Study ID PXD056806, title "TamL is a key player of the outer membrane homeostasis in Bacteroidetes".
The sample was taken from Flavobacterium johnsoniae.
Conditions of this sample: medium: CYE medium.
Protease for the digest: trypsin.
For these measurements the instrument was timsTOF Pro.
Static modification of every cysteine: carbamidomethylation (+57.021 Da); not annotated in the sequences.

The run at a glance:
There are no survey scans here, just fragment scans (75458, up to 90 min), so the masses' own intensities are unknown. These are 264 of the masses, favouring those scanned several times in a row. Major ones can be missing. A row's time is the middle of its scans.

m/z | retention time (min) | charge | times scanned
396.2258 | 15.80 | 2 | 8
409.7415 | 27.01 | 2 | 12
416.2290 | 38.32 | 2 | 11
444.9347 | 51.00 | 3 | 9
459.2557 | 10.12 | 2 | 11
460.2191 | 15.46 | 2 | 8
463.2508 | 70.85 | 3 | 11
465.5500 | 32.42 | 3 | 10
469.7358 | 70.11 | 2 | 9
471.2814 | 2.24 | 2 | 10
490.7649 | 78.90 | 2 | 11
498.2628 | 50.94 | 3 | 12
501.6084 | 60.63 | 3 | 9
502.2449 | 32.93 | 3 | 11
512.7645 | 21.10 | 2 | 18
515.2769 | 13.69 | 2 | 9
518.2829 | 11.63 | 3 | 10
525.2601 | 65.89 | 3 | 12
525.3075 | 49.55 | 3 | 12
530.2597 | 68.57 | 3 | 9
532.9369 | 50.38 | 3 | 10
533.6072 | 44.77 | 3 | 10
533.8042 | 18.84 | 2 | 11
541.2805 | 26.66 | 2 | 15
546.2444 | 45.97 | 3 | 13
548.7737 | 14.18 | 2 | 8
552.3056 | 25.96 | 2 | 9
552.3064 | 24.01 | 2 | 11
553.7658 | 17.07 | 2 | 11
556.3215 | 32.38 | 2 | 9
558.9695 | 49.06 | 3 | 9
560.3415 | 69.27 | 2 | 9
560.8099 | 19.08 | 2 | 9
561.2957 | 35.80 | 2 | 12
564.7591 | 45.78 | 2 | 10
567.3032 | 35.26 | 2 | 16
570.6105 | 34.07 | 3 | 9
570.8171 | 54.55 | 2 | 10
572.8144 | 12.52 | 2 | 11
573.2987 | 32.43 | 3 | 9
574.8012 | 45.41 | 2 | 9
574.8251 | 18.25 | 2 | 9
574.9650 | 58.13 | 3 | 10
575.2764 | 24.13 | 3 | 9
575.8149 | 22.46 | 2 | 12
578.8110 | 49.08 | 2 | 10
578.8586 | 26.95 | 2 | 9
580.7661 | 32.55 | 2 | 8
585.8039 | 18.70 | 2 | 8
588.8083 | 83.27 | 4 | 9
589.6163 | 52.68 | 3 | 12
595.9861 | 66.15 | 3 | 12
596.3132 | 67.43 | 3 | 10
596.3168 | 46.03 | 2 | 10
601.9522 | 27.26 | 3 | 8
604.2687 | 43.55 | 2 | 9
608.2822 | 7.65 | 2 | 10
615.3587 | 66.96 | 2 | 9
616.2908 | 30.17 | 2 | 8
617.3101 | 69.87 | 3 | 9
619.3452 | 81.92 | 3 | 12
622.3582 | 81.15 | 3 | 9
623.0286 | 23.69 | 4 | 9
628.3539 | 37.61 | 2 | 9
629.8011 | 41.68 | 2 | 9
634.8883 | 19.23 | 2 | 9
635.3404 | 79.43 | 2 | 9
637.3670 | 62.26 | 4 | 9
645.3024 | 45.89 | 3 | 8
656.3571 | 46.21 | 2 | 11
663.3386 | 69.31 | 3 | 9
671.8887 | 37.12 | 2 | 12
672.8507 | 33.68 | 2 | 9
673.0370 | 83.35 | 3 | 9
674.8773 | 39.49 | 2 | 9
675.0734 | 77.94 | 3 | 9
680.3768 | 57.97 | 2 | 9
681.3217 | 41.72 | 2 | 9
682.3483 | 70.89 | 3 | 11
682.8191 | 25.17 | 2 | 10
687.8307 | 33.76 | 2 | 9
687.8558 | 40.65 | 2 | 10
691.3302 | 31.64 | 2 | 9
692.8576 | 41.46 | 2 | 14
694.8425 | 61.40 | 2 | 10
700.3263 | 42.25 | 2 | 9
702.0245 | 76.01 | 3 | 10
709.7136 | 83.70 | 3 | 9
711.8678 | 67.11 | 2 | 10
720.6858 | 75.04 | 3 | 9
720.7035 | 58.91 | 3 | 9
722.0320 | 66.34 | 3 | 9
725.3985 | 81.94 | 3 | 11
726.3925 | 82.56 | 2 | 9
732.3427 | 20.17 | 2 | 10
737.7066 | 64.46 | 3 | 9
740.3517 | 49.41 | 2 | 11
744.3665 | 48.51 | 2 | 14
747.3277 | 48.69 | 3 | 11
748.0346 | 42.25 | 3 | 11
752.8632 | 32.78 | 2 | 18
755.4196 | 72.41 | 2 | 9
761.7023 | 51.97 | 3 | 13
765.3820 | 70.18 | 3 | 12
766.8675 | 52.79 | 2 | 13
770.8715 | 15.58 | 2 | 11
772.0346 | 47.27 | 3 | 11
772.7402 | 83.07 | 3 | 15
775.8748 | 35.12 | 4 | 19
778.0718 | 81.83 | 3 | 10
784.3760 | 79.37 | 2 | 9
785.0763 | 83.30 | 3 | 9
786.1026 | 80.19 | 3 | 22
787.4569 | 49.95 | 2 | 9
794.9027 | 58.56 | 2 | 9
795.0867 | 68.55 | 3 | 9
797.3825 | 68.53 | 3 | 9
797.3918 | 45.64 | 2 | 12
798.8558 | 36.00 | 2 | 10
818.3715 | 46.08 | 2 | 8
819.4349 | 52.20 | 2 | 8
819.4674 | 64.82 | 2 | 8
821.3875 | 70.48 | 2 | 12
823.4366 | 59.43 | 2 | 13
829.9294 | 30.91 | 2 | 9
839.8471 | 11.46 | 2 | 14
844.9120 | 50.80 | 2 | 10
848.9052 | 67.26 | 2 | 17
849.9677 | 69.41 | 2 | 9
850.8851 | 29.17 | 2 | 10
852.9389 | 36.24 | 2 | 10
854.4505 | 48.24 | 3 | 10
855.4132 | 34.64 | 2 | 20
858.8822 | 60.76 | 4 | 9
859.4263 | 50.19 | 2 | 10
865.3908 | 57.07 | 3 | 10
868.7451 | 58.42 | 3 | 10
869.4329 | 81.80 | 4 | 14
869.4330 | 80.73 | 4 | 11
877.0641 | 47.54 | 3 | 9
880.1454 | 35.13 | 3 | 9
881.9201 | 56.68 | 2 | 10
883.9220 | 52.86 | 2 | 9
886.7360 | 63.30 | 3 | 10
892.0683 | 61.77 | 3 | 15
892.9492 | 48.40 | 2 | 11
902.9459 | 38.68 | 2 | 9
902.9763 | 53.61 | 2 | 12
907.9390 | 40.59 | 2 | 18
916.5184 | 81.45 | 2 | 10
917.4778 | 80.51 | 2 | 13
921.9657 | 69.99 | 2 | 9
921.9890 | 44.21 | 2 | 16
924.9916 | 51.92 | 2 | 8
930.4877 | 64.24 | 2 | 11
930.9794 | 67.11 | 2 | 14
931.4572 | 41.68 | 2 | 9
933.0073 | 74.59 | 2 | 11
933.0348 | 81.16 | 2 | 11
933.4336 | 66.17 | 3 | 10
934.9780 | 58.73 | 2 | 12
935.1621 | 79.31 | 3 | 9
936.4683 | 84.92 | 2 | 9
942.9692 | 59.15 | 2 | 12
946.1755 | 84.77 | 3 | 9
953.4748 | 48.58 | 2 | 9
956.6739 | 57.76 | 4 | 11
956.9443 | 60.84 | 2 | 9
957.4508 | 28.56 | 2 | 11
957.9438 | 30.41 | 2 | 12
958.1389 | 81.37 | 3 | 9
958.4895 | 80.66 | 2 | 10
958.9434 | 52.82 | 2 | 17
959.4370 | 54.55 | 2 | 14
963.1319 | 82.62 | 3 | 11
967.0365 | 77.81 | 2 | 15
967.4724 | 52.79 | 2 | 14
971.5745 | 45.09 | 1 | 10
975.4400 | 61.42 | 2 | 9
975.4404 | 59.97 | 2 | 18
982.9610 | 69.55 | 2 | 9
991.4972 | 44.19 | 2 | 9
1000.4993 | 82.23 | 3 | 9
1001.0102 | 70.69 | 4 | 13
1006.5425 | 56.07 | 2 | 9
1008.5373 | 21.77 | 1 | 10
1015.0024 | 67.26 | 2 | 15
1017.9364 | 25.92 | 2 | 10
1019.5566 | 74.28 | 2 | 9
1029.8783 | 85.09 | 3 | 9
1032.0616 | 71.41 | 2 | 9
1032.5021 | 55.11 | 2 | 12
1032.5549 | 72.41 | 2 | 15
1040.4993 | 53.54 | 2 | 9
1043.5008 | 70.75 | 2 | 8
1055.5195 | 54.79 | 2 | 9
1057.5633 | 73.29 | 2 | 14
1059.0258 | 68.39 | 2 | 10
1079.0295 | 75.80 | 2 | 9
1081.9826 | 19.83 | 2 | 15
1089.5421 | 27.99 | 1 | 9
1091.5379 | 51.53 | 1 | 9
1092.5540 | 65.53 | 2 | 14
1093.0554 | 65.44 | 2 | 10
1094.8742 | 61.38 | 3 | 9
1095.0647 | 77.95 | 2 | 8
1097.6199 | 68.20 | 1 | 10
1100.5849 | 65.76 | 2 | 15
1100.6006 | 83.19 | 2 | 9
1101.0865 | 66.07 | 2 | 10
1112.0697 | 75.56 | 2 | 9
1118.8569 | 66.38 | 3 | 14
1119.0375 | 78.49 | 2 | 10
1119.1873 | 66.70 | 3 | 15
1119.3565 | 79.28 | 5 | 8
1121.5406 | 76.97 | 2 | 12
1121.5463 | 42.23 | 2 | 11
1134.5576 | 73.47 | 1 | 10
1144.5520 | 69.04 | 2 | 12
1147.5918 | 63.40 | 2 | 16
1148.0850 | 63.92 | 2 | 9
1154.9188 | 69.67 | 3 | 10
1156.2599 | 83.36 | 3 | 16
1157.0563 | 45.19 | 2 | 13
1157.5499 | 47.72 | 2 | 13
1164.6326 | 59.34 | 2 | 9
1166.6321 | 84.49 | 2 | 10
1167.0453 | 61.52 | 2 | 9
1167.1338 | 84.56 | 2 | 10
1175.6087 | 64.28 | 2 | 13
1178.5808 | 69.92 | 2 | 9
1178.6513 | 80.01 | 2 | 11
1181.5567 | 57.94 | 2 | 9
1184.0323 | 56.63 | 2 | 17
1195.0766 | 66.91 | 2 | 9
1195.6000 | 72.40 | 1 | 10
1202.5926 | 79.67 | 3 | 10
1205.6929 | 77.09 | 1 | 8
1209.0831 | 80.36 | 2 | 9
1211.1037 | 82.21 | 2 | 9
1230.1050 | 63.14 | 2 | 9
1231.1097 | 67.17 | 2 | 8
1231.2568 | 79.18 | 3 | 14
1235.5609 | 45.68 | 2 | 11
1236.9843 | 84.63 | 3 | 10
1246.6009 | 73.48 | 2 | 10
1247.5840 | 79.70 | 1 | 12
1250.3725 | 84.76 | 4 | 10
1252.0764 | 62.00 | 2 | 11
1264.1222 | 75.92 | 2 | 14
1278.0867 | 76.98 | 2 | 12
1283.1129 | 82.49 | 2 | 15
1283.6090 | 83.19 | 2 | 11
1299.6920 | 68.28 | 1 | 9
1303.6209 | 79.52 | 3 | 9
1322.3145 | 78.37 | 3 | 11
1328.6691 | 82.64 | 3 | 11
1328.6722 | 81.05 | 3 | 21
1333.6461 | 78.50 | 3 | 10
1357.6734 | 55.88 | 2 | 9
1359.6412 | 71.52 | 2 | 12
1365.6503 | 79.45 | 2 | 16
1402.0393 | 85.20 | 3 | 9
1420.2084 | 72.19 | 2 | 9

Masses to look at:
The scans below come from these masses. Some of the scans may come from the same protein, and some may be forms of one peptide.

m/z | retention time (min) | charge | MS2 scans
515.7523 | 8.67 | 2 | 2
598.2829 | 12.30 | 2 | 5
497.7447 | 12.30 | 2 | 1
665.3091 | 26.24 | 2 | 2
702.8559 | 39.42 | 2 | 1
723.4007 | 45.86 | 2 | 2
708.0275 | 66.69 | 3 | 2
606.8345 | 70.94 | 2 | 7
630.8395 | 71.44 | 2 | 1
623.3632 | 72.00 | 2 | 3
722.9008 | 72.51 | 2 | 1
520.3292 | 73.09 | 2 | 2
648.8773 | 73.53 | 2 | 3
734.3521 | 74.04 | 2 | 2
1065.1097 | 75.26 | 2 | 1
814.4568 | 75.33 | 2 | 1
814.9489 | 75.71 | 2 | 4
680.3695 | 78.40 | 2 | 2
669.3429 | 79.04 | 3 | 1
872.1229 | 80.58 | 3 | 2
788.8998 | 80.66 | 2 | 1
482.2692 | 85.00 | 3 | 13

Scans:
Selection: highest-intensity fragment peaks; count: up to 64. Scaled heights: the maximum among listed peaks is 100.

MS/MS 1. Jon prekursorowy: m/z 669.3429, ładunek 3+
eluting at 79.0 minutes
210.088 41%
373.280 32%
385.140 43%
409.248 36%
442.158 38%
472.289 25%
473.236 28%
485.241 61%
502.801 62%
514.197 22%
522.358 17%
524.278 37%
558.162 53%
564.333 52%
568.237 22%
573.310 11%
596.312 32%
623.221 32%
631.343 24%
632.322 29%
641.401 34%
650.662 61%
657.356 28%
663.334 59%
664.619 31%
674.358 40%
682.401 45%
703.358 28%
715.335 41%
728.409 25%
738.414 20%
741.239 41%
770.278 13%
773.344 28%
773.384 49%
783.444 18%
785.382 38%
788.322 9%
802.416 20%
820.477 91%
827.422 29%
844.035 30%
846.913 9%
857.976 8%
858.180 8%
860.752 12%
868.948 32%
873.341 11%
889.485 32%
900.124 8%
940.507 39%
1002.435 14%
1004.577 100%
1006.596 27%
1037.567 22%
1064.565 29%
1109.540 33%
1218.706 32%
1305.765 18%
Peak annotations:
373.28 → y3+ +LLK
820.48 → y6+ +YHF
1004.58 → y8+ +AL
502.80 → y8++
1218.71 → y10+ +TL
1305.77 → y11+ +S
868.95 → y16++
442.16 → b5+
1002.44 → b11+
738.41 → y13-H2O++
770.28 → b9-H2O+
663.33 → precursor-H2O+++
Peptide candidates:
1. GPDGDAMGSTLALYHFLLK (fairly confident, 90%)
Source protein: Fjo19 (fjo19, Q8KRN5)

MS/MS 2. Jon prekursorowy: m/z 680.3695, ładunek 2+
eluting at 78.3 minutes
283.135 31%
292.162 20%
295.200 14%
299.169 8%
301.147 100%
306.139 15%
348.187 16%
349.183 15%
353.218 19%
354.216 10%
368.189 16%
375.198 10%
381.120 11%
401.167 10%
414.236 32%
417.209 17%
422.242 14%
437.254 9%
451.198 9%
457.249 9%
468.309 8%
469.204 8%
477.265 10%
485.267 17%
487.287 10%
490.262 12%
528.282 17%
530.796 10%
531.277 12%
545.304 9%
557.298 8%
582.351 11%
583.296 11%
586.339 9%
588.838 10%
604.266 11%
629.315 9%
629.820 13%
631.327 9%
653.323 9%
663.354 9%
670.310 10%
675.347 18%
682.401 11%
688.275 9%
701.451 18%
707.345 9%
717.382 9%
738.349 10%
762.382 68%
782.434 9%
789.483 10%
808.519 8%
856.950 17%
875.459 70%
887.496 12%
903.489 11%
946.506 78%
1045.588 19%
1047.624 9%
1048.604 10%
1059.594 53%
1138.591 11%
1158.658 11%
Peak annotations:
457.25 → y3+ +YKF
528.28 → y4+ +A
675.35 → y5+ +F
762.38 → y6+ +S
875.46 → y7+ +L
946.51 → y8+ +A
1059.59 → y9+ +L
1158.66 → y10+ +V
301.15 → b3+ +NSV
414.24 → b4+ +L
485.27 → b5+ +A
903.49 → b9+
283.14 → b3-H2O+
Peptide candidates:
1. NSVLALSFAYKF (confident, 99%)
Source protein: Outer membrane protein beta-barrel domain-containing protein (Fjoh_0125, A5FNR0)

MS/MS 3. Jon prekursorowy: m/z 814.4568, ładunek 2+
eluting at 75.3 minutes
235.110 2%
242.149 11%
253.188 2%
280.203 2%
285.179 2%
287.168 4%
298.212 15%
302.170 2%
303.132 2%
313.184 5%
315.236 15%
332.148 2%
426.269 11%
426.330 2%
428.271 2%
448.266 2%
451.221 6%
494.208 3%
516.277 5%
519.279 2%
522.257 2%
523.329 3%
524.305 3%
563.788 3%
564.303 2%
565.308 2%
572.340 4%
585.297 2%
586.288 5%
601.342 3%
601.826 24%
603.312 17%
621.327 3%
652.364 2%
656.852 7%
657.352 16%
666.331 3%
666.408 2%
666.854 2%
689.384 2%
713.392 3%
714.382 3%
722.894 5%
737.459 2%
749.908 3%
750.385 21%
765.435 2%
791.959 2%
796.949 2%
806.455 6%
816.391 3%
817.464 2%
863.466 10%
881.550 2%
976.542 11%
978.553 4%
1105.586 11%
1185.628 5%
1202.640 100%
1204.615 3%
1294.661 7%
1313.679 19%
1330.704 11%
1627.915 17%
Peak annotations:
287.17 → y3+ +GT(-h2o)K
516.28 → y5+ +TQ
603.31 → y6+ +S
750.39 → y7+ +F
863.47 → y8+ +L
976.54 → y9+ +L
1105.59 → y10+ +E
1202.64 → y11+ +P
601.83 → y11++
1330.70 → y12+ +Q
298.21 → b3+ +LAI
426.27 → b4+ +Q
523.33 → b5+ +P
652.36 → b6+ +E
585.30 → y6-H2O+
586.29 → y6-NH3+
1185.63 → y11-NH3+
1313.68 → y12-NH3+
656.85 → y12-H2O++
657.35 → y12-NH3++
713.39 → y13-H2O++
280.20 → b3-H2O+
1627.92 → precursor+
235.11 → internal FS
242.15 → internal IQ
313.18 → internal AIQ
Peptide candidates:
1. LAIQPELLFSTQGT(-h2o)K (leaning, 75%)
2. LAIQPELLFST(-h2o)QGTK (doubtful, 15%)
The doubt is over which residue is modified.
Source protein: Outer membrane protein beta-barrel domain-containing protein (Fjoh_0125, A5FNR0)

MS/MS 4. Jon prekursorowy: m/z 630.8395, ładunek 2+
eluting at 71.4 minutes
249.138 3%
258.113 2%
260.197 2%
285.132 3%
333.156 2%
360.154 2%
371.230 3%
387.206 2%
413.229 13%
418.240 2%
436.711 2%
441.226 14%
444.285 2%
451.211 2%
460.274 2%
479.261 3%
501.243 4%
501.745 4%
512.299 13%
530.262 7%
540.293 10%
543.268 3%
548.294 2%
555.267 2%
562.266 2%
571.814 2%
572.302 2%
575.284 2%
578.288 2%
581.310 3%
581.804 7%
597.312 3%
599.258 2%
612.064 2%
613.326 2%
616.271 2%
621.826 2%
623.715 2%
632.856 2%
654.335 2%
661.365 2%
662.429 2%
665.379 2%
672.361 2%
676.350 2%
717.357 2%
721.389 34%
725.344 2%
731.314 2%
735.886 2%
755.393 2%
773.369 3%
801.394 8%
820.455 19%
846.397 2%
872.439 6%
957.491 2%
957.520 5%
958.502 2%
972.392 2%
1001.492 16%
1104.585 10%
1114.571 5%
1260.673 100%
Peak annotations:
260.20 → y2+ +IK
460.27 → y4+ +AE
721.39 → y7+ +GGF
820.46 → y8+ +V
957.52 → y9+ +H
479.26 → y9++
1104.59 → y10+ +F
581.31 → y11++ +G
441.23 → b4+
540.29 → b5+ +V
597.31 → b6+ +G
654.34 → b7+ +G
801.39 → b8+ +F
872.44 → b9+ +A
1001.49 → b10+ +E
501.24 → b10++
1114.57 → b11+ +I
371.23 → y3-H2O+
572.30 → y11-H2O++
413.23 → a4+
512.30 → a5+
621.83 → precursor-H2O++
1260.67 → precursor+
285.13 → internal FH
333.16 → internal GGFA
501.75 → b10++ iso1
Peptide candidates:
1. VGFHVGGFAEIK (confident, 99%)
Source protein: Outer membrane protein beta-barrel domain-containing protein (Fjoh_0125, A5FNR0)

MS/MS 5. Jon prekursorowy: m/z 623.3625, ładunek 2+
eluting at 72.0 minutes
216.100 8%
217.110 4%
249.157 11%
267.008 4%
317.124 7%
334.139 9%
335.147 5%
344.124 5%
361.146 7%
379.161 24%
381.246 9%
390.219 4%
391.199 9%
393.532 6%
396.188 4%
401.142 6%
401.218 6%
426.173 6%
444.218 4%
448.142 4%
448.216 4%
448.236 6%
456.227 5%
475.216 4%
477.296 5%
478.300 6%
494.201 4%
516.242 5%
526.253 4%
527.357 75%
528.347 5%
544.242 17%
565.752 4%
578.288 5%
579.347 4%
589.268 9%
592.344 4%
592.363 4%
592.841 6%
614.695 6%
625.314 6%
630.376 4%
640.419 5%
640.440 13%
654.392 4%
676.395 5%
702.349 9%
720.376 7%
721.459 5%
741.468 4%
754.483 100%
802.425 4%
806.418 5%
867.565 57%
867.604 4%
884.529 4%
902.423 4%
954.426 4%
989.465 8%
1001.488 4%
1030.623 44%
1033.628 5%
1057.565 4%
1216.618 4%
Peak annotations:
527.36 → y5+
640.44 → y6+ +I
754.48 → y7+ +N
867.57 → y8+ +L
1030.62 → y9+ +Y
216.10 → b2+ +TN
379.16 → b3+ +Y
361.15 → b3-H2O+
475.22 → b4-NH3+
589.27 → b5-NH3+
702.35 → b6-NH3+
391.20 → internal NYL
Peptide candidates:
1. TNYLNIPVLAK (confident, 99%)
Source protein: Outer membrane protein beta-barrel domain-containing protein (Fjoh_0125, A5FNR0)

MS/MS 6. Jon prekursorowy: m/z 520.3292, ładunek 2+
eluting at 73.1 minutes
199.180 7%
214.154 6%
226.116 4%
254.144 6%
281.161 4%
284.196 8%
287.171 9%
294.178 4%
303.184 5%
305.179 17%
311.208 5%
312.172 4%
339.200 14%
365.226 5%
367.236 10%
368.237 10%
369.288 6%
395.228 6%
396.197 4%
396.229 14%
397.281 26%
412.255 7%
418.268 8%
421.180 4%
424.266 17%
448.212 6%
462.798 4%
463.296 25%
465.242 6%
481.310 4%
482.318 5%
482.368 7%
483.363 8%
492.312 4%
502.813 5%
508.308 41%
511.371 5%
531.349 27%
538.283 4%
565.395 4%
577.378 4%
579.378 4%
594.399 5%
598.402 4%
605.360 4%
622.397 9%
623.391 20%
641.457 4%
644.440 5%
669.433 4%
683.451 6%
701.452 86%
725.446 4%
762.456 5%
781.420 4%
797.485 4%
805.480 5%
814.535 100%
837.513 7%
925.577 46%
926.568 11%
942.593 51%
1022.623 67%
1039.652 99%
Peak annotations:
305.18 → y3+ +SAK
418.27 → y4+ +L
531.35 → y5+ +L
644.44 → y6+ +I
701.45 → y7+ +G
814.54 → y8+ +L
942.59 → y9+ +Q
226.12 → b2+ +PQ
339.20 → b3+ +L
396.23 → b4+ +G
622.40 → b6+ +IL
287.17 → y3-H2O+
683.45 → y7-H2O+
925.58 → y9-NH3+
462.80 → y9-H2O++
463.30 → y9-NH3++
605.36 → b6-NH3+
805.48 → b8-NH3+
311.21 → a3+
594.40 → a6+
1039.65 → precursor+
284.20 → internal LGI
397.28 → internal LGIL
412.26 → internal QLGI
Peptide candidates:
1. PQLGILLSAK (fairly confident, 95%)
2. PQIGILLSAK (doubtful, 5%)
The sequence fits with Ile and with Leu.
Source protein: Outer membrane protein beta-barrel domain-containing protein (Fjoh_0125, A5FNR0)

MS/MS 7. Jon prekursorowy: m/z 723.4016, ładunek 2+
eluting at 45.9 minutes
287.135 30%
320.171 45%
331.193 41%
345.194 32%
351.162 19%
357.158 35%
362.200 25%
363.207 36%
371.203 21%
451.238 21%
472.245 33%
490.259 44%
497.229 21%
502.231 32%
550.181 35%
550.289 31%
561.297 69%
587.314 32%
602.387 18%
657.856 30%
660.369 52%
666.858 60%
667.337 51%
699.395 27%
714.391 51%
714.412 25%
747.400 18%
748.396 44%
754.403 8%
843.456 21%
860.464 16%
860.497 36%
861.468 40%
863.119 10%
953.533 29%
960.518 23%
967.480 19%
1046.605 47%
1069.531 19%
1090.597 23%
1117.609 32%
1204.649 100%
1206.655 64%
Peak annotations:
362.20 → y3+ +NTK
490.26 → y4+ +Q
561.30 → y5+ +A
660.37 → y6+ +V
747.40 → y7+ +S
860.50 → y8+ +L
1046.61 → y10+ +SV
1117.61 → y11+ +A
1204.65 → y12+ +S
666.86 → y13++ +Q
699.40 → b7+
472.25 → y4-H2O+
843.46 → y8-NH3+
657.86 → y13-H2O++
714.39 → precursor-H2O++
287.14 → internal QSA
Peptide candidates:
1. IQSASVLSVAQNTK (confident, 99%)
Source protein: Gliding motility-associated C-terminal domain-containing protein (SAMN05444388_10498, A0A1M5M9W4)

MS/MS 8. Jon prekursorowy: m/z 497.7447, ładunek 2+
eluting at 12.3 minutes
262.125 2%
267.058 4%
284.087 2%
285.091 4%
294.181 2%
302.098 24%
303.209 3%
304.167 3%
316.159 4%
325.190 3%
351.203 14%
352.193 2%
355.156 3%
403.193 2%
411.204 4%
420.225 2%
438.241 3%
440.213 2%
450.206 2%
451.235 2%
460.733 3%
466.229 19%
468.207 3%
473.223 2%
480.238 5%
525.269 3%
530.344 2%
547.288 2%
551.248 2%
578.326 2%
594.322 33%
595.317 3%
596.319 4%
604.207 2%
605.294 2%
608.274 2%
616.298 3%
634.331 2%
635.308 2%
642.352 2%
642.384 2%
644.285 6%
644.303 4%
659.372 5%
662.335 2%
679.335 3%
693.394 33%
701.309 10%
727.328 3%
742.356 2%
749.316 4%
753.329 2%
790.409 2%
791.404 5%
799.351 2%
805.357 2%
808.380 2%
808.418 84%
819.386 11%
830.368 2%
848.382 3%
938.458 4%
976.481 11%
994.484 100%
Peak annotations:
294.18 → y2+ +FK
351.20 → y3+ +G
466.23 → y4+ +D
594.32 → y5+ +K
693.39 → y6+ +V
808.42 → y7+ +D
302.10 → b3+ +GED
644.29 → b6+ +VKD
701.31 → b7+ +G
848.38 → b8+ +F
790.41 → y7-H2O+
284.09 → b3-H2O+
830.37 → b8-H2O+
994.48 → precursor+
Peptide candidates:
1. GEDVKDGFK (confident, 99%)
Source protein: Outer membrane protein beta-barrel domain-containing protein (Fjoh_0125, A5FNR0)

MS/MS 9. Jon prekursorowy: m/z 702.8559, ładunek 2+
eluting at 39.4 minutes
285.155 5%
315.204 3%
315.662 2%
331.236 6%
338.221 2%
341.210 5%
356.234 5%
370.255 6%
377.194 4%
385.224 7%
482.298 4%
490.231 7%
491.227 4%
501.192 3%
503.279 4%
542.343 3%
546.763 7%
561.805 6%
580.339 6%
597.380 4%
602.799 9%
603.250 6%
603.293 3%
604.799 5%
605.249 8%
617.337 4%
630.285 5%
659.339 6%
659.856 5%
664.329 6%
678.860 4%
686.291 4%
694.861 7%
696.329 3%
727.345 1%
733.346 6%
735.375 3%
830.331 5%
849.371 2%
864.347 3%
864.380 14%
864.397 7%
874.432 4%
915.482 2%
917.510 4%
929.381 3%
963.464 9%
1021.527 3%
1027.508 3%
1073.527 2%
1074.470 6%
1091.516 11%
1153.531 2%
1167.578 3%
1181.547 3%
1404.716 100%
Peak annotations:
490.23 → y4+
605.25 → y5+ +D
733.35 → y6+ +K
864.38 → y7+ +M
963.46 → y8+ +V
1091.52 → y9+ +Q
602.80 → y10++ +L
659.34 → y11++ +L
915.48 → b8+
1074.47 → y9-NH3+
Peptide candidates:
1. SLLQVMKDNNDK (fairly confident, 90%)
Source protein: DUF2723 domain-containing protein (SAMN05444388_101302, A0A1M6RAS5)

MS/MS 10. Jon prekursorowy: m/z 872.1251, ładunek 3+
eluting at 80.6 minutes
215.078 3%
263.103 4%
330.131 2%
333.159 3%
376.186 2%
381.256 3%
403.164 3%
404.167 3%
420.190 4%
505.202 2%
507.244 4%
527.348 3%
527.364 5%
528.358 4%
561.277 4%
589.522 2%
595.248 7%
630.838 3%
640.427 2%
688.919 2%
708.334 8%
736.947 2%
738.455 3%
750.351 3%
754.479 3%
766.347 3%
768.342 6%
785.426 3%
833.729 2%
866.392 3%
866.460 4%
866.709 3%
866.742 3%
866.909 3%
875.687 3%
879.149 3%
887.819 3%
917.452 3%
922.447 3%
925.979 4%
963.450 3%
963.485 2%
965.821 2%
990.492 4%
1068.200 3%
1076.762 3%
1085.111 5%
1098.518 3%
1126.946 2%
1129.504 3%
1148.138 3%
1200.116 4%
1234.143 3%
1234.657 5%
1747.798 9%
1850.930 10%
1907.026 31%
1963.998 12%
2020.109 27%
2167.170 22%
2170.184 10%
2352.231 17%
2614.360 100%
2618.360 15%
Relative to scan 5, the neutral mass is about 1368.64 Da heavier. Recurring here: that scan's y5+, y6+ and y7+. Moved by the same mass: that scan's b3+ to 1747.80 (b16+ here).
Peak annotations:
527.35 → y5+
640.43 → y6+ +I
754.48 → y7+ +N
736.95 → y13++
1907.03 → y17+
2020.11 → y18+ +L
2167.17 → y19+ +F
1148.14 → y21++ +GA
2352.23 → y22+ +G
1234.14 → y23++ +D
263.10 → b2+ +FD
595.25 → b6+
708.33 → b7+ +L
1747.80 → b16+
866.46 → precursor-NH3+++
2614.36 → precursor+
Peptide candidates:
1. FDGGAFLGDFDVKTNYLNIPVLAK (fairly confident, 90%)
Source protein: Outer membrane protein beta-barrel domain-containing protein (Fjoh_0125, A5FNR0)

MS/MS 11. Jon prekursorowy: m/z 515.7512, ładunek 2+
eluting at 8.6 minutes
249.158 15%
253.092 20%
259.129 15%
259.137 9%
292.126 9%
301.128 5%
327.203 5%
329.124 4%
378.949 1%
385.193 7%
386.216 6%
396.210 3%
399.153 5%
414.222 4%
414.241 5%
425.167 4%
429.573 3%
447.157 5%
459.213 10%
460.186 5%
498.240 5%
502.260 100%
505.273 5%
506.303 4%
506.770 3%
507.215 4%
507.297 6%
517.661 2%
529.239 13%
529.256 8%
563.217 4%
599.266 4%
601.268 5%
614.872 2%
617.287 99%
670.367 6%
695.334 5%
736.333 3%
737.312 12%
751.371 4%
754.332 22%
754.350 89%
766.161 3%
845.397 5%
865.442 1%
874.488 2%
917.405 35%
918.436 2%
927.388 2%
Peak annotations:
502.26 → y4+
617.29 → y5+ +D
754.35 → y6+ +H
917.41 → y7+ +Y
459.21 → y7++
414.22 → b3+ +IYH
529.24 → b4+ +D
259.14 → y2-NH3+
736.33 → y6-H2O+
396.21 → b3-H2O+
737.31 → b6-H2O+
249.16 → a2+
386.22 → a3+
253.09 → internal HD
301.13 → internal YH
Peptide candidates:
1. IYHDPETR (confident, 99%)
Source protein: DUF2723 domain-containing protein (SAMN05444388_101302, A0A1M6RAS5)

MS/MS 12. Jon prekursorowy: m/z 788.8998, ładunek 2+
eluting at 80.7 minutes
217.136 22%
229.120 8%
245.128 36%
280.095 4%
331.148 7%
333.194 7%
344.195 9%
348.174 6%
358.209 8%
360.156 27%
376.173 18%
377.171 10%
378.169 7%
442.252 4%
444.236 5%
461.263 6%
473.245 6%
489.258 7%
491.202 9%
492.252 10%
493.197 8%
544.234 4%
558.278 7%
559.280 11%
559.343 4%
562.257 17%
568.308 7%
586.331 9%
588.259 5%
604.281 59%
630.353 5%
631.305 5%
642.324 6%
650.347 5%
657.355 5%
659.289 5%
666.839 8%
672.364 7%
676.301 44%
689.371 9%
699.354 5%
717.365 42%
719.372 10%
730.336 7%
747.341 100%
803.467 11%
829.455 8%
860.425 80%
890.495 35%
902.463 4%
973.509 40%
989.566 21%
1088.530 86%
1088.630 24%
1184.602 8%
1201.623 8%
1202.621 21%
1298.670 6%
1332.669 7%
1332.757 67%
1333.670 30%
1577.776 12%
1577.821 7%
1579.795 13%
Peak annotations:
333.19 → y2+ +WK
562.26 → y4+ +ND
676.30 → y5+ +N
747.34 → y6+ +A
860.43 → y7+ +L
973.51 → y8+ +I
1088.53 → y9+ +D
1201.62 → y10+ +L
1332.67 → y11+ +M
666.84 → y11++
245.13 → b2+ +LM
376.17 → b3+ +M
489.26 → b4+ +L
604.28 → b5+ +D
717.37 → b6+ +I
659.29 → y5-NH3+
1184.60 → y10-NH3+
699.35 → b6-H2O+
217.14 → a2+
348.17 → a3+
461.26 → a4+
689.37 → a6+
229.12 → internal LD
360.16 → internal MLD
473.25 → internal MLDI
491.20 → internal MMLD
Peptide candidates:
1. LMMLDILANNDWK (confident, 99%)
Source protein: DUF2723 domain-containing protein (SAMN05444388_101302, A0A1M6RAS5)
Likely co-fragmented peptide: EIPFVVSPFVAEIK [z=2] - y5+ 559.34, y7+ 803.47, y8+ 890.50, y9+ 989.57, y10+ 1088.63, y12+ 1332.76

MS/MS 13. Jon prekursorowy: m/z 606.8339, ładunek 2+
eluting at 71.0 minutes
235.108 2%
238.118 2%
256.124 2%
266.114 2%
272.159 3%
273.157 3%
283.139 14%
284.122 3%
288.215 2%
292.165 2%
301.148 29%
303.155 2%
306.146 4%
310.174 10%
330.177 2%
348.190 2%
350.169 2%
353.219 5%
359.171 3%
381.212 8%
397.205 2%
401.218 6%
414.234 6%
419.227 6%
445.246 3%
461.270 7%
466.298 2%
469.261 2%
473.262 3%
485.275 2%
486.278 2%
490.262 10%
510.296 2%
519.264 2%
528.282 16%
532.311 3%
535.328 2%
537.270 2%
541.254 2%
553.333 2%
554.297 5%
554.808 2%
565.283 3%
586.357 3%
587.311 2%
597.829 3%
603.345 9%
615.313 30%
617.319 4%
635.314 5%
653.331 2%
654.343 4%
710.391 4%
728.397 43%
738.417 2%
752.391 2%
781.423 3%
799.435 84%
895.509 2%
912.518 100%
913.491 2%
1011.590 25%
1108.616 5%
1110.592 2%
Relative to scan 2, the neutral mass is about 147.07 Da lighter. The peaks in common include that scan's b3+, b4+ and b5+. Shifted by that mass: scan 2's y3+ to 310.17 (y2+ here), y4+ to 381.21 (y3+ here), y5+ to 528.28 (y4+ here), y6+ to 615.31 (y5+ here), y7+ to 728.40 (y6+ here).
Peak annotations:
310.17 → y2+ +YK
381.21 → y3+ +A
528.28 → y4+ +F
615.31 → y5+ +S
728.40 → y6+ +L
799.44 → y7+ +A
912.52 → y8+ +L
1011.59 → y9+ +V
301.15 → b3+ +NSV
414.23 → b4+ +L
485.28 → b5+ +A
292.17 → y2-H2O+
710.39 → y6-H2O+
781.42 → y7-H2O+
283.14 → b3-H2O+
284.12 → b3-NH3+
397.21 → b4-NH3+
273.16 → a3+
597.83 → precursor-H2O++
235.11 → internal SF
272.16 → internal ALS
306.15 → internal SFA
348.19 → internal LSF
419.23 → internal ALSF
Peptide candidates:
1. NSVLALSFAYK (confident, 99%)
Source protein: Outer membrane protein beta-barrel domain-containing protein (Fjoh_0125, A5FNR0)

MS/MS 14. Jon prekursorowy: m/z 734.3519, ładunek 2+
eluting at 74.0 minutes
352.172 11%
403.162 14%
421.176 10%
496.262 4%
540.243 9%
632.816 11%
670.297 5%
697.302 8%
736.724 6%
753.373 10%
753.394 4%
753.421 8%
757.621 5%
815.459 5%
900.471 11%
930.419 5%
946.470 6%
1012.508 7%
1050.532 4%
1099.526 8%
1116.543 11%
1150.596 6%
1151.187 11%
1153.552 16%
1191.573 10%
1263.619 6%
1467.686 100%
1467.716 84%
Peak annotations:
496.26 → y4+
753.39 → y6+ +KE
900.47 → y7+ +F
1116.54 → y9+ +SE
1263.62 → y10+ +F
352.17 → b3+ +GFF
1099.53 → y9-NH3+
697.30 → b6-H2O+
1467.72 → precursor+
Peptide candidates:
1. GFFSEFKEFAMK (fairly confident, 90%)
Source protein: Large-conductance mechanosensitive channel (mscL, A5FKC3)

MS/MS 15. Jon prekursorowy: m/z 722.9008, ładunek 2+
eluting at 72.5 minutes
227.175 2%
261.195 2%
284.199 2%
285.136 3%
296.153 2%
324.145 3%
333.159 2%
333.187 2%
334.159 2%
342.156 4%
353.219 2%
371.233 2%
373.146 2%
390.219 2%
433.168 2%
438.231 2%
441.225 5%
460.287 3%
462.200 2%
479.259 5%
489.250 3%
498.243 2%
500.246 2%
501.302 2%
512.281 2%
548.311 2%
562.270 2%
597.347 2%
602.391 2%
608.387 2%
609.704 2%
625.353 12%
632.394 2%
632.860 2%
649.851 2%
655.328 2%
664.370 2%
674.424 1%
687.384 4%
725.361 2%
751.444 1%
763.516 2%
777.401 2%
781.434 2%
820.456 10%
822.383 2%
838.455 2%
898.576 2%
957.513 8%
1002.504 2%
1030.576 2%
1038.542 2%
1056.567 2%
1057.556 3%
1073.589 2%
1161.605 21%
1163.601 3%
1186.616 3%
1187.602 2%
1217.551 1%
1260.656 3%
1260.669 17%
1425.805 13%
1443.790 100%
Compared with scan 4, the neutral mass is about 184.12 Da heavier. Shared peaks include scan 4's y8+, y9+ and y9++. Moved by the same mass: that scan's b4+ to 625.35 (b6+ here), b6+ to 781.43 (b8+ here), b7+ to 838.46 (b9+ here), b9+ to 1056.57 (b11+ here).
Peak annotations:
664.37 → y6+
820.46 → y8+ +VG
957.51 → y9+ +H
479.26 → y9++
1161.61 → y11+ +GF
1260.67 → y12+ +V
687.38 → y13++ +L
284.20 → b3+ +ALV
625.35 → b6+ +GFH
781.43 → b8+ +VG
838.46 → b9+ +G
1056.57 → b11+ +FA
649.85 → b13++ +EI
371.23 → y3-H2O+
1038.54 → b11-H2O+
597.35 → a6+
333.16 → internal GGFA
342.16 → internal GFH
441.23 → internal VGFH
Peptide candidates:
1. ALVGFHVGGFAEIK (confident, 99%)
Source protein: Outer membrane protein beta-barrel domain-containing protein (Fjoh_0125, A5FNR0)

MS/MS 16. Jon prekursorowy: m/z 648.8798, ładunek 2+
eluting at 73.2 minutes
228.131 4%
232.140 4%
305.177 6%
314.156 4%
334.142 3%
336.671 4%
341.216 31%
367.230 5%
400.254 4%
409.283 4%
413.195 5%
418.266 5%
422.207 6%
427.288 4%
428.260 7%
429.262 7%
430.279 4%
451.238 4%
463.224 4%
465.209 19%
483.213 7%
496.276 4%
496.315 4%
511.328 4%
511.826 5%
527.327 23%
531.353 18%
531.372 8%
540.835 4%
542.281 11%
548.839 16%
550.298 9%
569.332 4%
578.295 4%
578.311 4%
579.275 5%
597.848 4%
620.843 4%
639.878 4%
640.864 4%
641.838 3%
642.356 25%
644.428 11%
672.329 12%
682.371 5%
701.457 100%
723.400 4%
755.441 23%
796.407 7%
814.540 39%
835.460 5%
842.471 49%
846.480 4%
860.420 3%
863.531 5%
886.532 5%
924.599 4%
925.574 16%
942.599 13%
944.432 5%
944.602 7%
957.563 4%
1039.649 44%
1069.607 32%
Against scan 6, this peptide measures about 257.10 Da heavier. The peaks in common include scan 6's y3+, y4+, y5+, y6+, y7+, y8+ and y9+. Shifted by that mass: scan 6's b2+ to 483.21 (b5+ here).
Peak annotations:
305.18 → y3+ +SAK
418.27 → y4+ +L
531.35 → y5+ +L
644.43 → y6+ +I
701.46 → y7+ +G
814.54 → y8+ +L
942.60 → y9+ +Q
1039.65 → y10+ +P
548.84 → y11++ +G
483.21 → b5+
400.25 → y4-H2O+
924.60 → y9-H2O+
925.57 → y9-NH3+
511.33 → y10-H2O++
465.21 → b5-H2O+
578.30 → b6-H2O+
579.28 → b6-NH3+
639.88 → precursor-H2O++
427.29 → internal ILLS
511.83 → y10-H2O++ iso1
Peptide candidates:
1. EAGPQLGILLSAK (fairly confident, 95%)
2. EAGPQIGILLSAK (doubtful, 5%)
The sequence fits with Ile and with Leu.
Source protein: Outer membrane protein beta-barrel domain-containing protein (Fjoh_0125, A5FNR0)

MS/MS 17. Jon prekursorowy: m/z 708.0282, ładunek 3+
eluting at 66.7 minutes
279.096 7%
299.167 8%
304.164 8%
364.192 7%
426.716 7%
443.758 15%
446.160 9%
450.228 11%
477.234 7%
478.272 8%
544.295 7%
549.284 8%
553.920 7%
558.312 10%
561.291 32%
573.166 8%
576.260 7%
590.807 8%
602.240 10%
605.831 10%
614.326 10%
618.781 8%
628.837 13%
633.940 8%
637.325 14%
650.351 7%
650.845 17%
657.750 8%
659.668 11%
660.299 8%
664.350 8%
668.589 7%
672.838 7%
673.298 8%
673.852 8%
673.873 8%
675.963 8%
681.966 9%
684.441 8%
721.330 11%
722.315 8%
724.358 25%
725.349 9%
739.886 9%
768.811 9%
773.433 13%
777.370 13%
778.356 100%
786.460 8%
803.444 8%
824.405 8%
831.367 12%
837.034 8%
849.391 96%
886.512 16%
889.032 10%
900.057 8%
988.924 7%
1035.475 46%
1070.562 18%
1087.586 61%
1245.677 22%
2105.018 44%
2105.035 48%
Peak annotations:
450.23 → y4+
549.28 → y5+ +V
721.33 → y7+ +GD
778.36 → y8+ +G
849.39 → y9+ +A
1035.48 → y10+ +W
618.78 → y12++ +SN
304.16 → b3+ +FGV
773.43 → b8+
886.51 → b9+ +L
443.76 → b9++
1087.59 → b11+ +SN
544.30 → b11++
478.27 → b10-H2O++
1070.56 → b11-NH3+
664.35 → b13-NH3++
Peptide candidates:
1. FGVKGGLNLSNWAGGDVSDTK (fairly confident, 90%)
Source protein: Outer membrane protein beta-barrel domain-containing protein (Fjoh_0125, A5FNR0)

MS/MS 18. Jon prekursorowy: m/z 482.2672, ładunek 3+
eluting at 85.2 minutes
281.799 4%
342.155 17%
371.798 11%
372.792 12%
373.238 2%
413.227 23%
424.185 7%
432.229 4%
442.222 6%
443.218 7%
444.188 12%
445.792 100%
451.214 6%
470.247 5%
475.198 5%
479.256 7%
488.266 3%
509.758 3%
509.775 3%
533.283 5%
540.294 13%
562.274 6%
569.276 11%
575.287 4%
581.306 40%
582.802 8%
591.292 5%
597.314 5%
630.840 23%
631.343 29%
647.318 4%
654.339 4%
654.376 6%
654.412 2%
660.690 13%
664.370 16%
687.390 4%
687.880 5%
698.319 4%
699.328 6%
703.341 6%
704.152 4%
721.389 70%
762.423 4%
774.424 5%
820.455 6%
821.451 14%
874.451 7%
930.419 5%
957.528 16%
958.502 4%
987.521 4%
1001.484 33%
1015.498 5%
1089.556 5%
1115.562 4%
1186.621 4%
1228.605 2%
Same neutral mass as scan 15, at another charge, but 13 min later. The peaks in common include that scan's y6+, y8+, y9+, y9++ and y13++.
Peak annotations:
664.37 → y6+
721.39 → y7+ +G
820.46 → y8+ +V
957.53 → y9+ +H
479.26 → y9++
581.31 → y11++ +GF
630.84 → y12++ +V
687.39 → y13++ +L
470.25 → y9-H2O++
342.16 → internal GFH
631.34 → y12++ iso1
Peptide candidates:
1. ALVGFHVGGFAEIK (confident, 99%)
Source protein: Outer membrane protein beta-barrel domain-containing protein (Fjoh_0125, A5FNR0)

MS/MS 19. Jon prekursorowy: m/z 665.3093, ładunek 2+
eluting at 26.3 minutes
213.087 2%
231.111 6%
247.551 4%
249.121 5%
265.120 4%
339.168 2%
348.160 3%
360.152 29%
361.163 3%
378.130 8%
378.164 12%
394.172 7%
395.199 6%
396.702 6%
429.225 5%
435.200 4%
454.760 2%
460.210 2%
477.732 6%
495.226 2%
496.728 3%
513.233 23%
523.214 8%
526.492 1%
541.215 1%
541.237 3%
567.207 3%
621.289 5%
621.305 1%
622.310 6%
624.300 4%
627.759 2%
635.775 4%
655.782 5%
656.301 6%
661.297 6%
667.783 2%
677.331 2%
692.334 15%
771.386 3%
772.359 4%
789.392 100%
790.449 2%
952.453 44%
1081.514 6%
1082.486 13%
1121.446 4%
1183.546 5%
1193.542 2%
Peak annotations: nothing assigned
Peptide candidates: no reliable match

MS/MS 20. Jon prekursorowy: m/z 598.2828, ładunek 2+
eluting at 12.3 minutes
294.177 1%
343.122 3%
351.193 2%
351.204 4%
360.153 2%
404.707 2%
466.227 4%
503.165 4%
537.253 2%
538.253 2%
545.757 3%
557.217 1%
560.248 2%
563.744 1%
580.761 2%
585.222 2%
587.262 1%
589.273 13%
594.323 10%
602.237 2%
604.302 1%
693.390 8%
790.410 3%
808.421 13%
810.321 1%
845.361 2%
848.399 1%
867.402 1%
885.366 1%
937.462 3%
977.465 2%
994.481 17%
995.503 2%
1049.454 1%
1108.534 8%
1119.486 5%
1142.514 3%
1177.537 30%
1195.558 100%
Compared with scan 8, this peptide measures about 201.08 Da heavier. Shared peaks include that scan's y2+, y3+, y4+, y5+, y6+ and y7+. Shifted by that mass: scan 8's b3+ to 503.17 (b5+ here), b6+ to 845.36 (b8+ here), b8+ to 1049.45 (b10+ here).
Peak annotations:
294.18 → y2+ +FK
351.20 → y3+ +G
466.23 → y4+ +D
594.32 → y5+ +K
693.39 → y6+ +V
808.42 → y7+ +D
404.71 → y7++
937.46 → y8+ +E
994.48 → y9+ +G
1108.53 → y10+ +N
503.17 → b5+
602.24 → b6+ +V
845.36 → b8+ +KD
1049.45 → b10+ +GF
790.41 → y7-H2O+
977.47 → y9-NH3+
545.76 → y10-H2O++
585.22 → b6-NH3+
885.37 → b9-NH3+
589.27 → precursor-H2O++
1195.56 → precursor+
Peptide candidates:
1. SNGEDVKDGFK (confident, 99%)
Source protein: Outer membrane protein beta-barrel domain-containing protein (Fjoh_0125, A5FNR0)

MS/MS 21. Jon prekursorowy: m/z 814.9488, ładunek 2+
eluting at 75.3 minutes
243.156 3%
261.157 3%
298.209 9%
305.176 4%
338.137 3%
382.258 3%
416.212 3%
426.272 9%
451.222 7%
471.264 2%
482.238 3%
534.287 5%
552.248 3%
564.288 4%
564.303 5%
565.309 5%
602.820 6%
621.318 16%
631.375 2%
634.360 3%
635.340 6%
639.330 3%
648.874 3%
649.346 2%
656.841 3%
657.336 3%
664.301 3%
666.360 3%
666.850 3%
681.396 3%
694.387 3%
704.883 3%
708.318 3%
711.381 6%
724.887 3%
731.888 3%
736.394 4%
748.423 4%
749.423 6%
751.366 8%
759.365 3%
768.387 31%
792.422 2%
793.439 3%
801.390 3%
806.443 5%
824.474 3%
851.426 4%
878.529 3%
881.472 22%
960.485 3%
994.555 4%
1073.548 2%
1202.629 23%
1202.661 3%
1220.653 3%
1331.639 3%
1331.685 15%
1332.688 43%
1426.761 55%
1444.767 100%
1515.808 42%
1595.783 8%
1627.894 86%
Peak annotations:
534.29 → y5+
621.32 → y6+ +S
768.39 → y7+ +F
881.47 → y8+ +L
994.56 → y9+ +L
1220.65 → y11+ +PE
1331.69 → y12+ +Q(-nh3)
1444.77 → y13+ +I
1515.81 → y14+ +A
298.21 → b3+ +LAI
635.34 → b6+ +Q(-nh3)PE
748.42 → b7+ +L
416.21 → y4-NH3+
751.37 → y7-NH3+
1202.63 → y11-H2O+
657.34 → y12-H2O++
1426.76 → y13-H2O+
261.16 → internal LF
338.14 → internal Q(-nh3)PE
Peptide candidates:
1. LAIQ(-nh3)PELLFSTQGTK (leaning, 70%)
Source protein: Outer membrane protein beta-barrel domain-containing protein (Fjoh_0125, A5FNR0), if the peptide is right

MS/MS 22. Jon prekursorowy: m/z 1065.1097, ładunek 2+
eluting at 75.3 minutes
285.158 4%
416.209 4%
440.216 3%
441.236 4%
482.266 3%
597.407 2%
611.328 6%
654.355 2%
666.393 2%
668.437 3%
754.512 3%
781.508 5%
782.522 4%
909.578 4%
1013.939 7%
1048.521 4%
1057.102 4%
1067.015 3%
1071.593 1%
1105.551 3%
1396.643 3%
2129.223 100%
Peak annotations:
597.41 → b5+
668.44 → b6+ +A
781.51 → b7+ +I
909.58 → b8+ +Q
416.21 → y4-NH3+
2129.22 → precursor+
Peptide candidates:
1. IIEKLAIQPELLFSTQGTK (tentative, 60%)
Source protein: Outer membrane protein beta-barrel domain-containing protein (Fjoh_0125, A5FNR0), if the peptide is right

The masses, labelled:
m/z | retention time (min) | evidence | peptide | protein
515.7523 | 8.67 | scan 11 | IYHDPETR | DUF2723 domain-containing protein (A0A1M6RAS5)
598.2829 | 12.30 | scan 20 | SNGEDVKDGFK | Outer membrane protein beta-barrel domain-containing protein (A5FNR0)
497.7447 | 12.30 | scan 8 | GEDVKDGFK | Outer membrane protein beta-barrel domain-containing protein (A5FNR0)
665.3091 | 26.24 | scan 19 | unassigned | -
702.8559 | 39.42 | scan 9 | SLLQVMKDNNDK | DUF2723 domain-containing protein (A0A1M6RAS5)
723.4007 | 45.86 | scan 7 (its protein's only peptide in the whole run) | IQSASVLSVAQNTK | Gliding motility-associated C-terminal domain-containing protein (A0A1M5M9W4) (rests on one peptide)
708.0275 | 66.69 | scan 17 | FGVKGGLNLSNWAGGDVSDTK | Outer membrane protein beta-barrel domain-containing protein (A5FNR0)
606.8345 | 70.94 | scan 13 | NSVLALSFAYK | Outer membrane protein beta-barrel domain-containing protein (A5FNR0)
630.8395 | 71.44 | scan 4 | VGFHVGGFAEIK | Outer membrane protein beta-barrel domain-containing protein (A5FNR0)
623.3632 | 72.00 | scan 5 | TNYLNIPVLAK | Outer membrane protein beta-barrel domain-containing protein (A5FNR0)
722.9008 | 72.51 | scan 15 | ALVGFHVGGFAEIK | Outer membrane protein beta-barrel domain-containing protein (A5FNR0)
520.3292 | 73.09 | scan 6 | PQLGILLSAK | Outer membrane protein beta-barrel domain-containing protein (A5FNR0)
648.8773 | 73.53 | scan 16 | EAGPQLGILLSAK | Outer membrane protein beta-barrel domain-containing protein (A5FNR0)
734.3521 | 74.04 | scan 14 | GFFSEFKEFAMK | mscL
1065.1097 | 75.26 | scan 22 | IIEKLAIQPELLFSTQGTK (uncertain) | Outer membrane protein beta-barrel domain-containing protein (A5FNR0), if the peptide is right
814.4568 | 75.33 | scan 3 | LAIQPELLFSTQGT(-h2o)K (site uncertain) | Outer membrane protein beta-barrel domain-containing protein (A5FNR0)
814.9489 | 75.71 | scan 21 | LAIQ(-nh3)PELLFSTQGTK (uncertain) | Outer membrane protein beta-barrel domain-containing protein (A5FNR0), if the peptide is right
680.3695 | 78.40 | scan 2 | NSVLALSFAYKF | Outer membrane protein beta-barrel domain-containing protein (A5FNR0)
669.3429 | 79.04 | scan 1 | GPDGDAMGSTLALYHFLLK | fjo19
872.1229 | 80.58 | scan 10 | FDGGAFLGDFDVKTNYLNIPVLAK | Outer membrane protein beta-barrel domain-containing protein (A5FNR0)
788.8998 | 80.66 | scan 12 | LMMLDILANNDWK | DUF2723 domain-containing protein (A0A1M6RAS5)
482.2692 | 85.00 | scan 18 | ALVGFHVGGFAEIK | Outer membrane protein beta-barrel domain-containing protein (A5FNR0)

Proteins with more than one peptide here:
- Scans 2, 3, 4, 5, 6, 8, 10, 13, 15, 16, 17, 18 and 20: 12 peptides of Outer membrane protein beta-barrel domain-containing protein (Fjoh_0125, A5FNR0). These scans cover residues 24-58, 63-101, 111-134 and 183-194 of its 194 residues. Scans 21 and 22 may belong here too.
- Scans 9, 11 and 12: 3 peptides of DUF2723 domain-containing protein (SAMN05444388_101302, A0A1M6RAS5). These scans cover residues 860-872, 944-951 and 1057-1068 of its 1093 residues.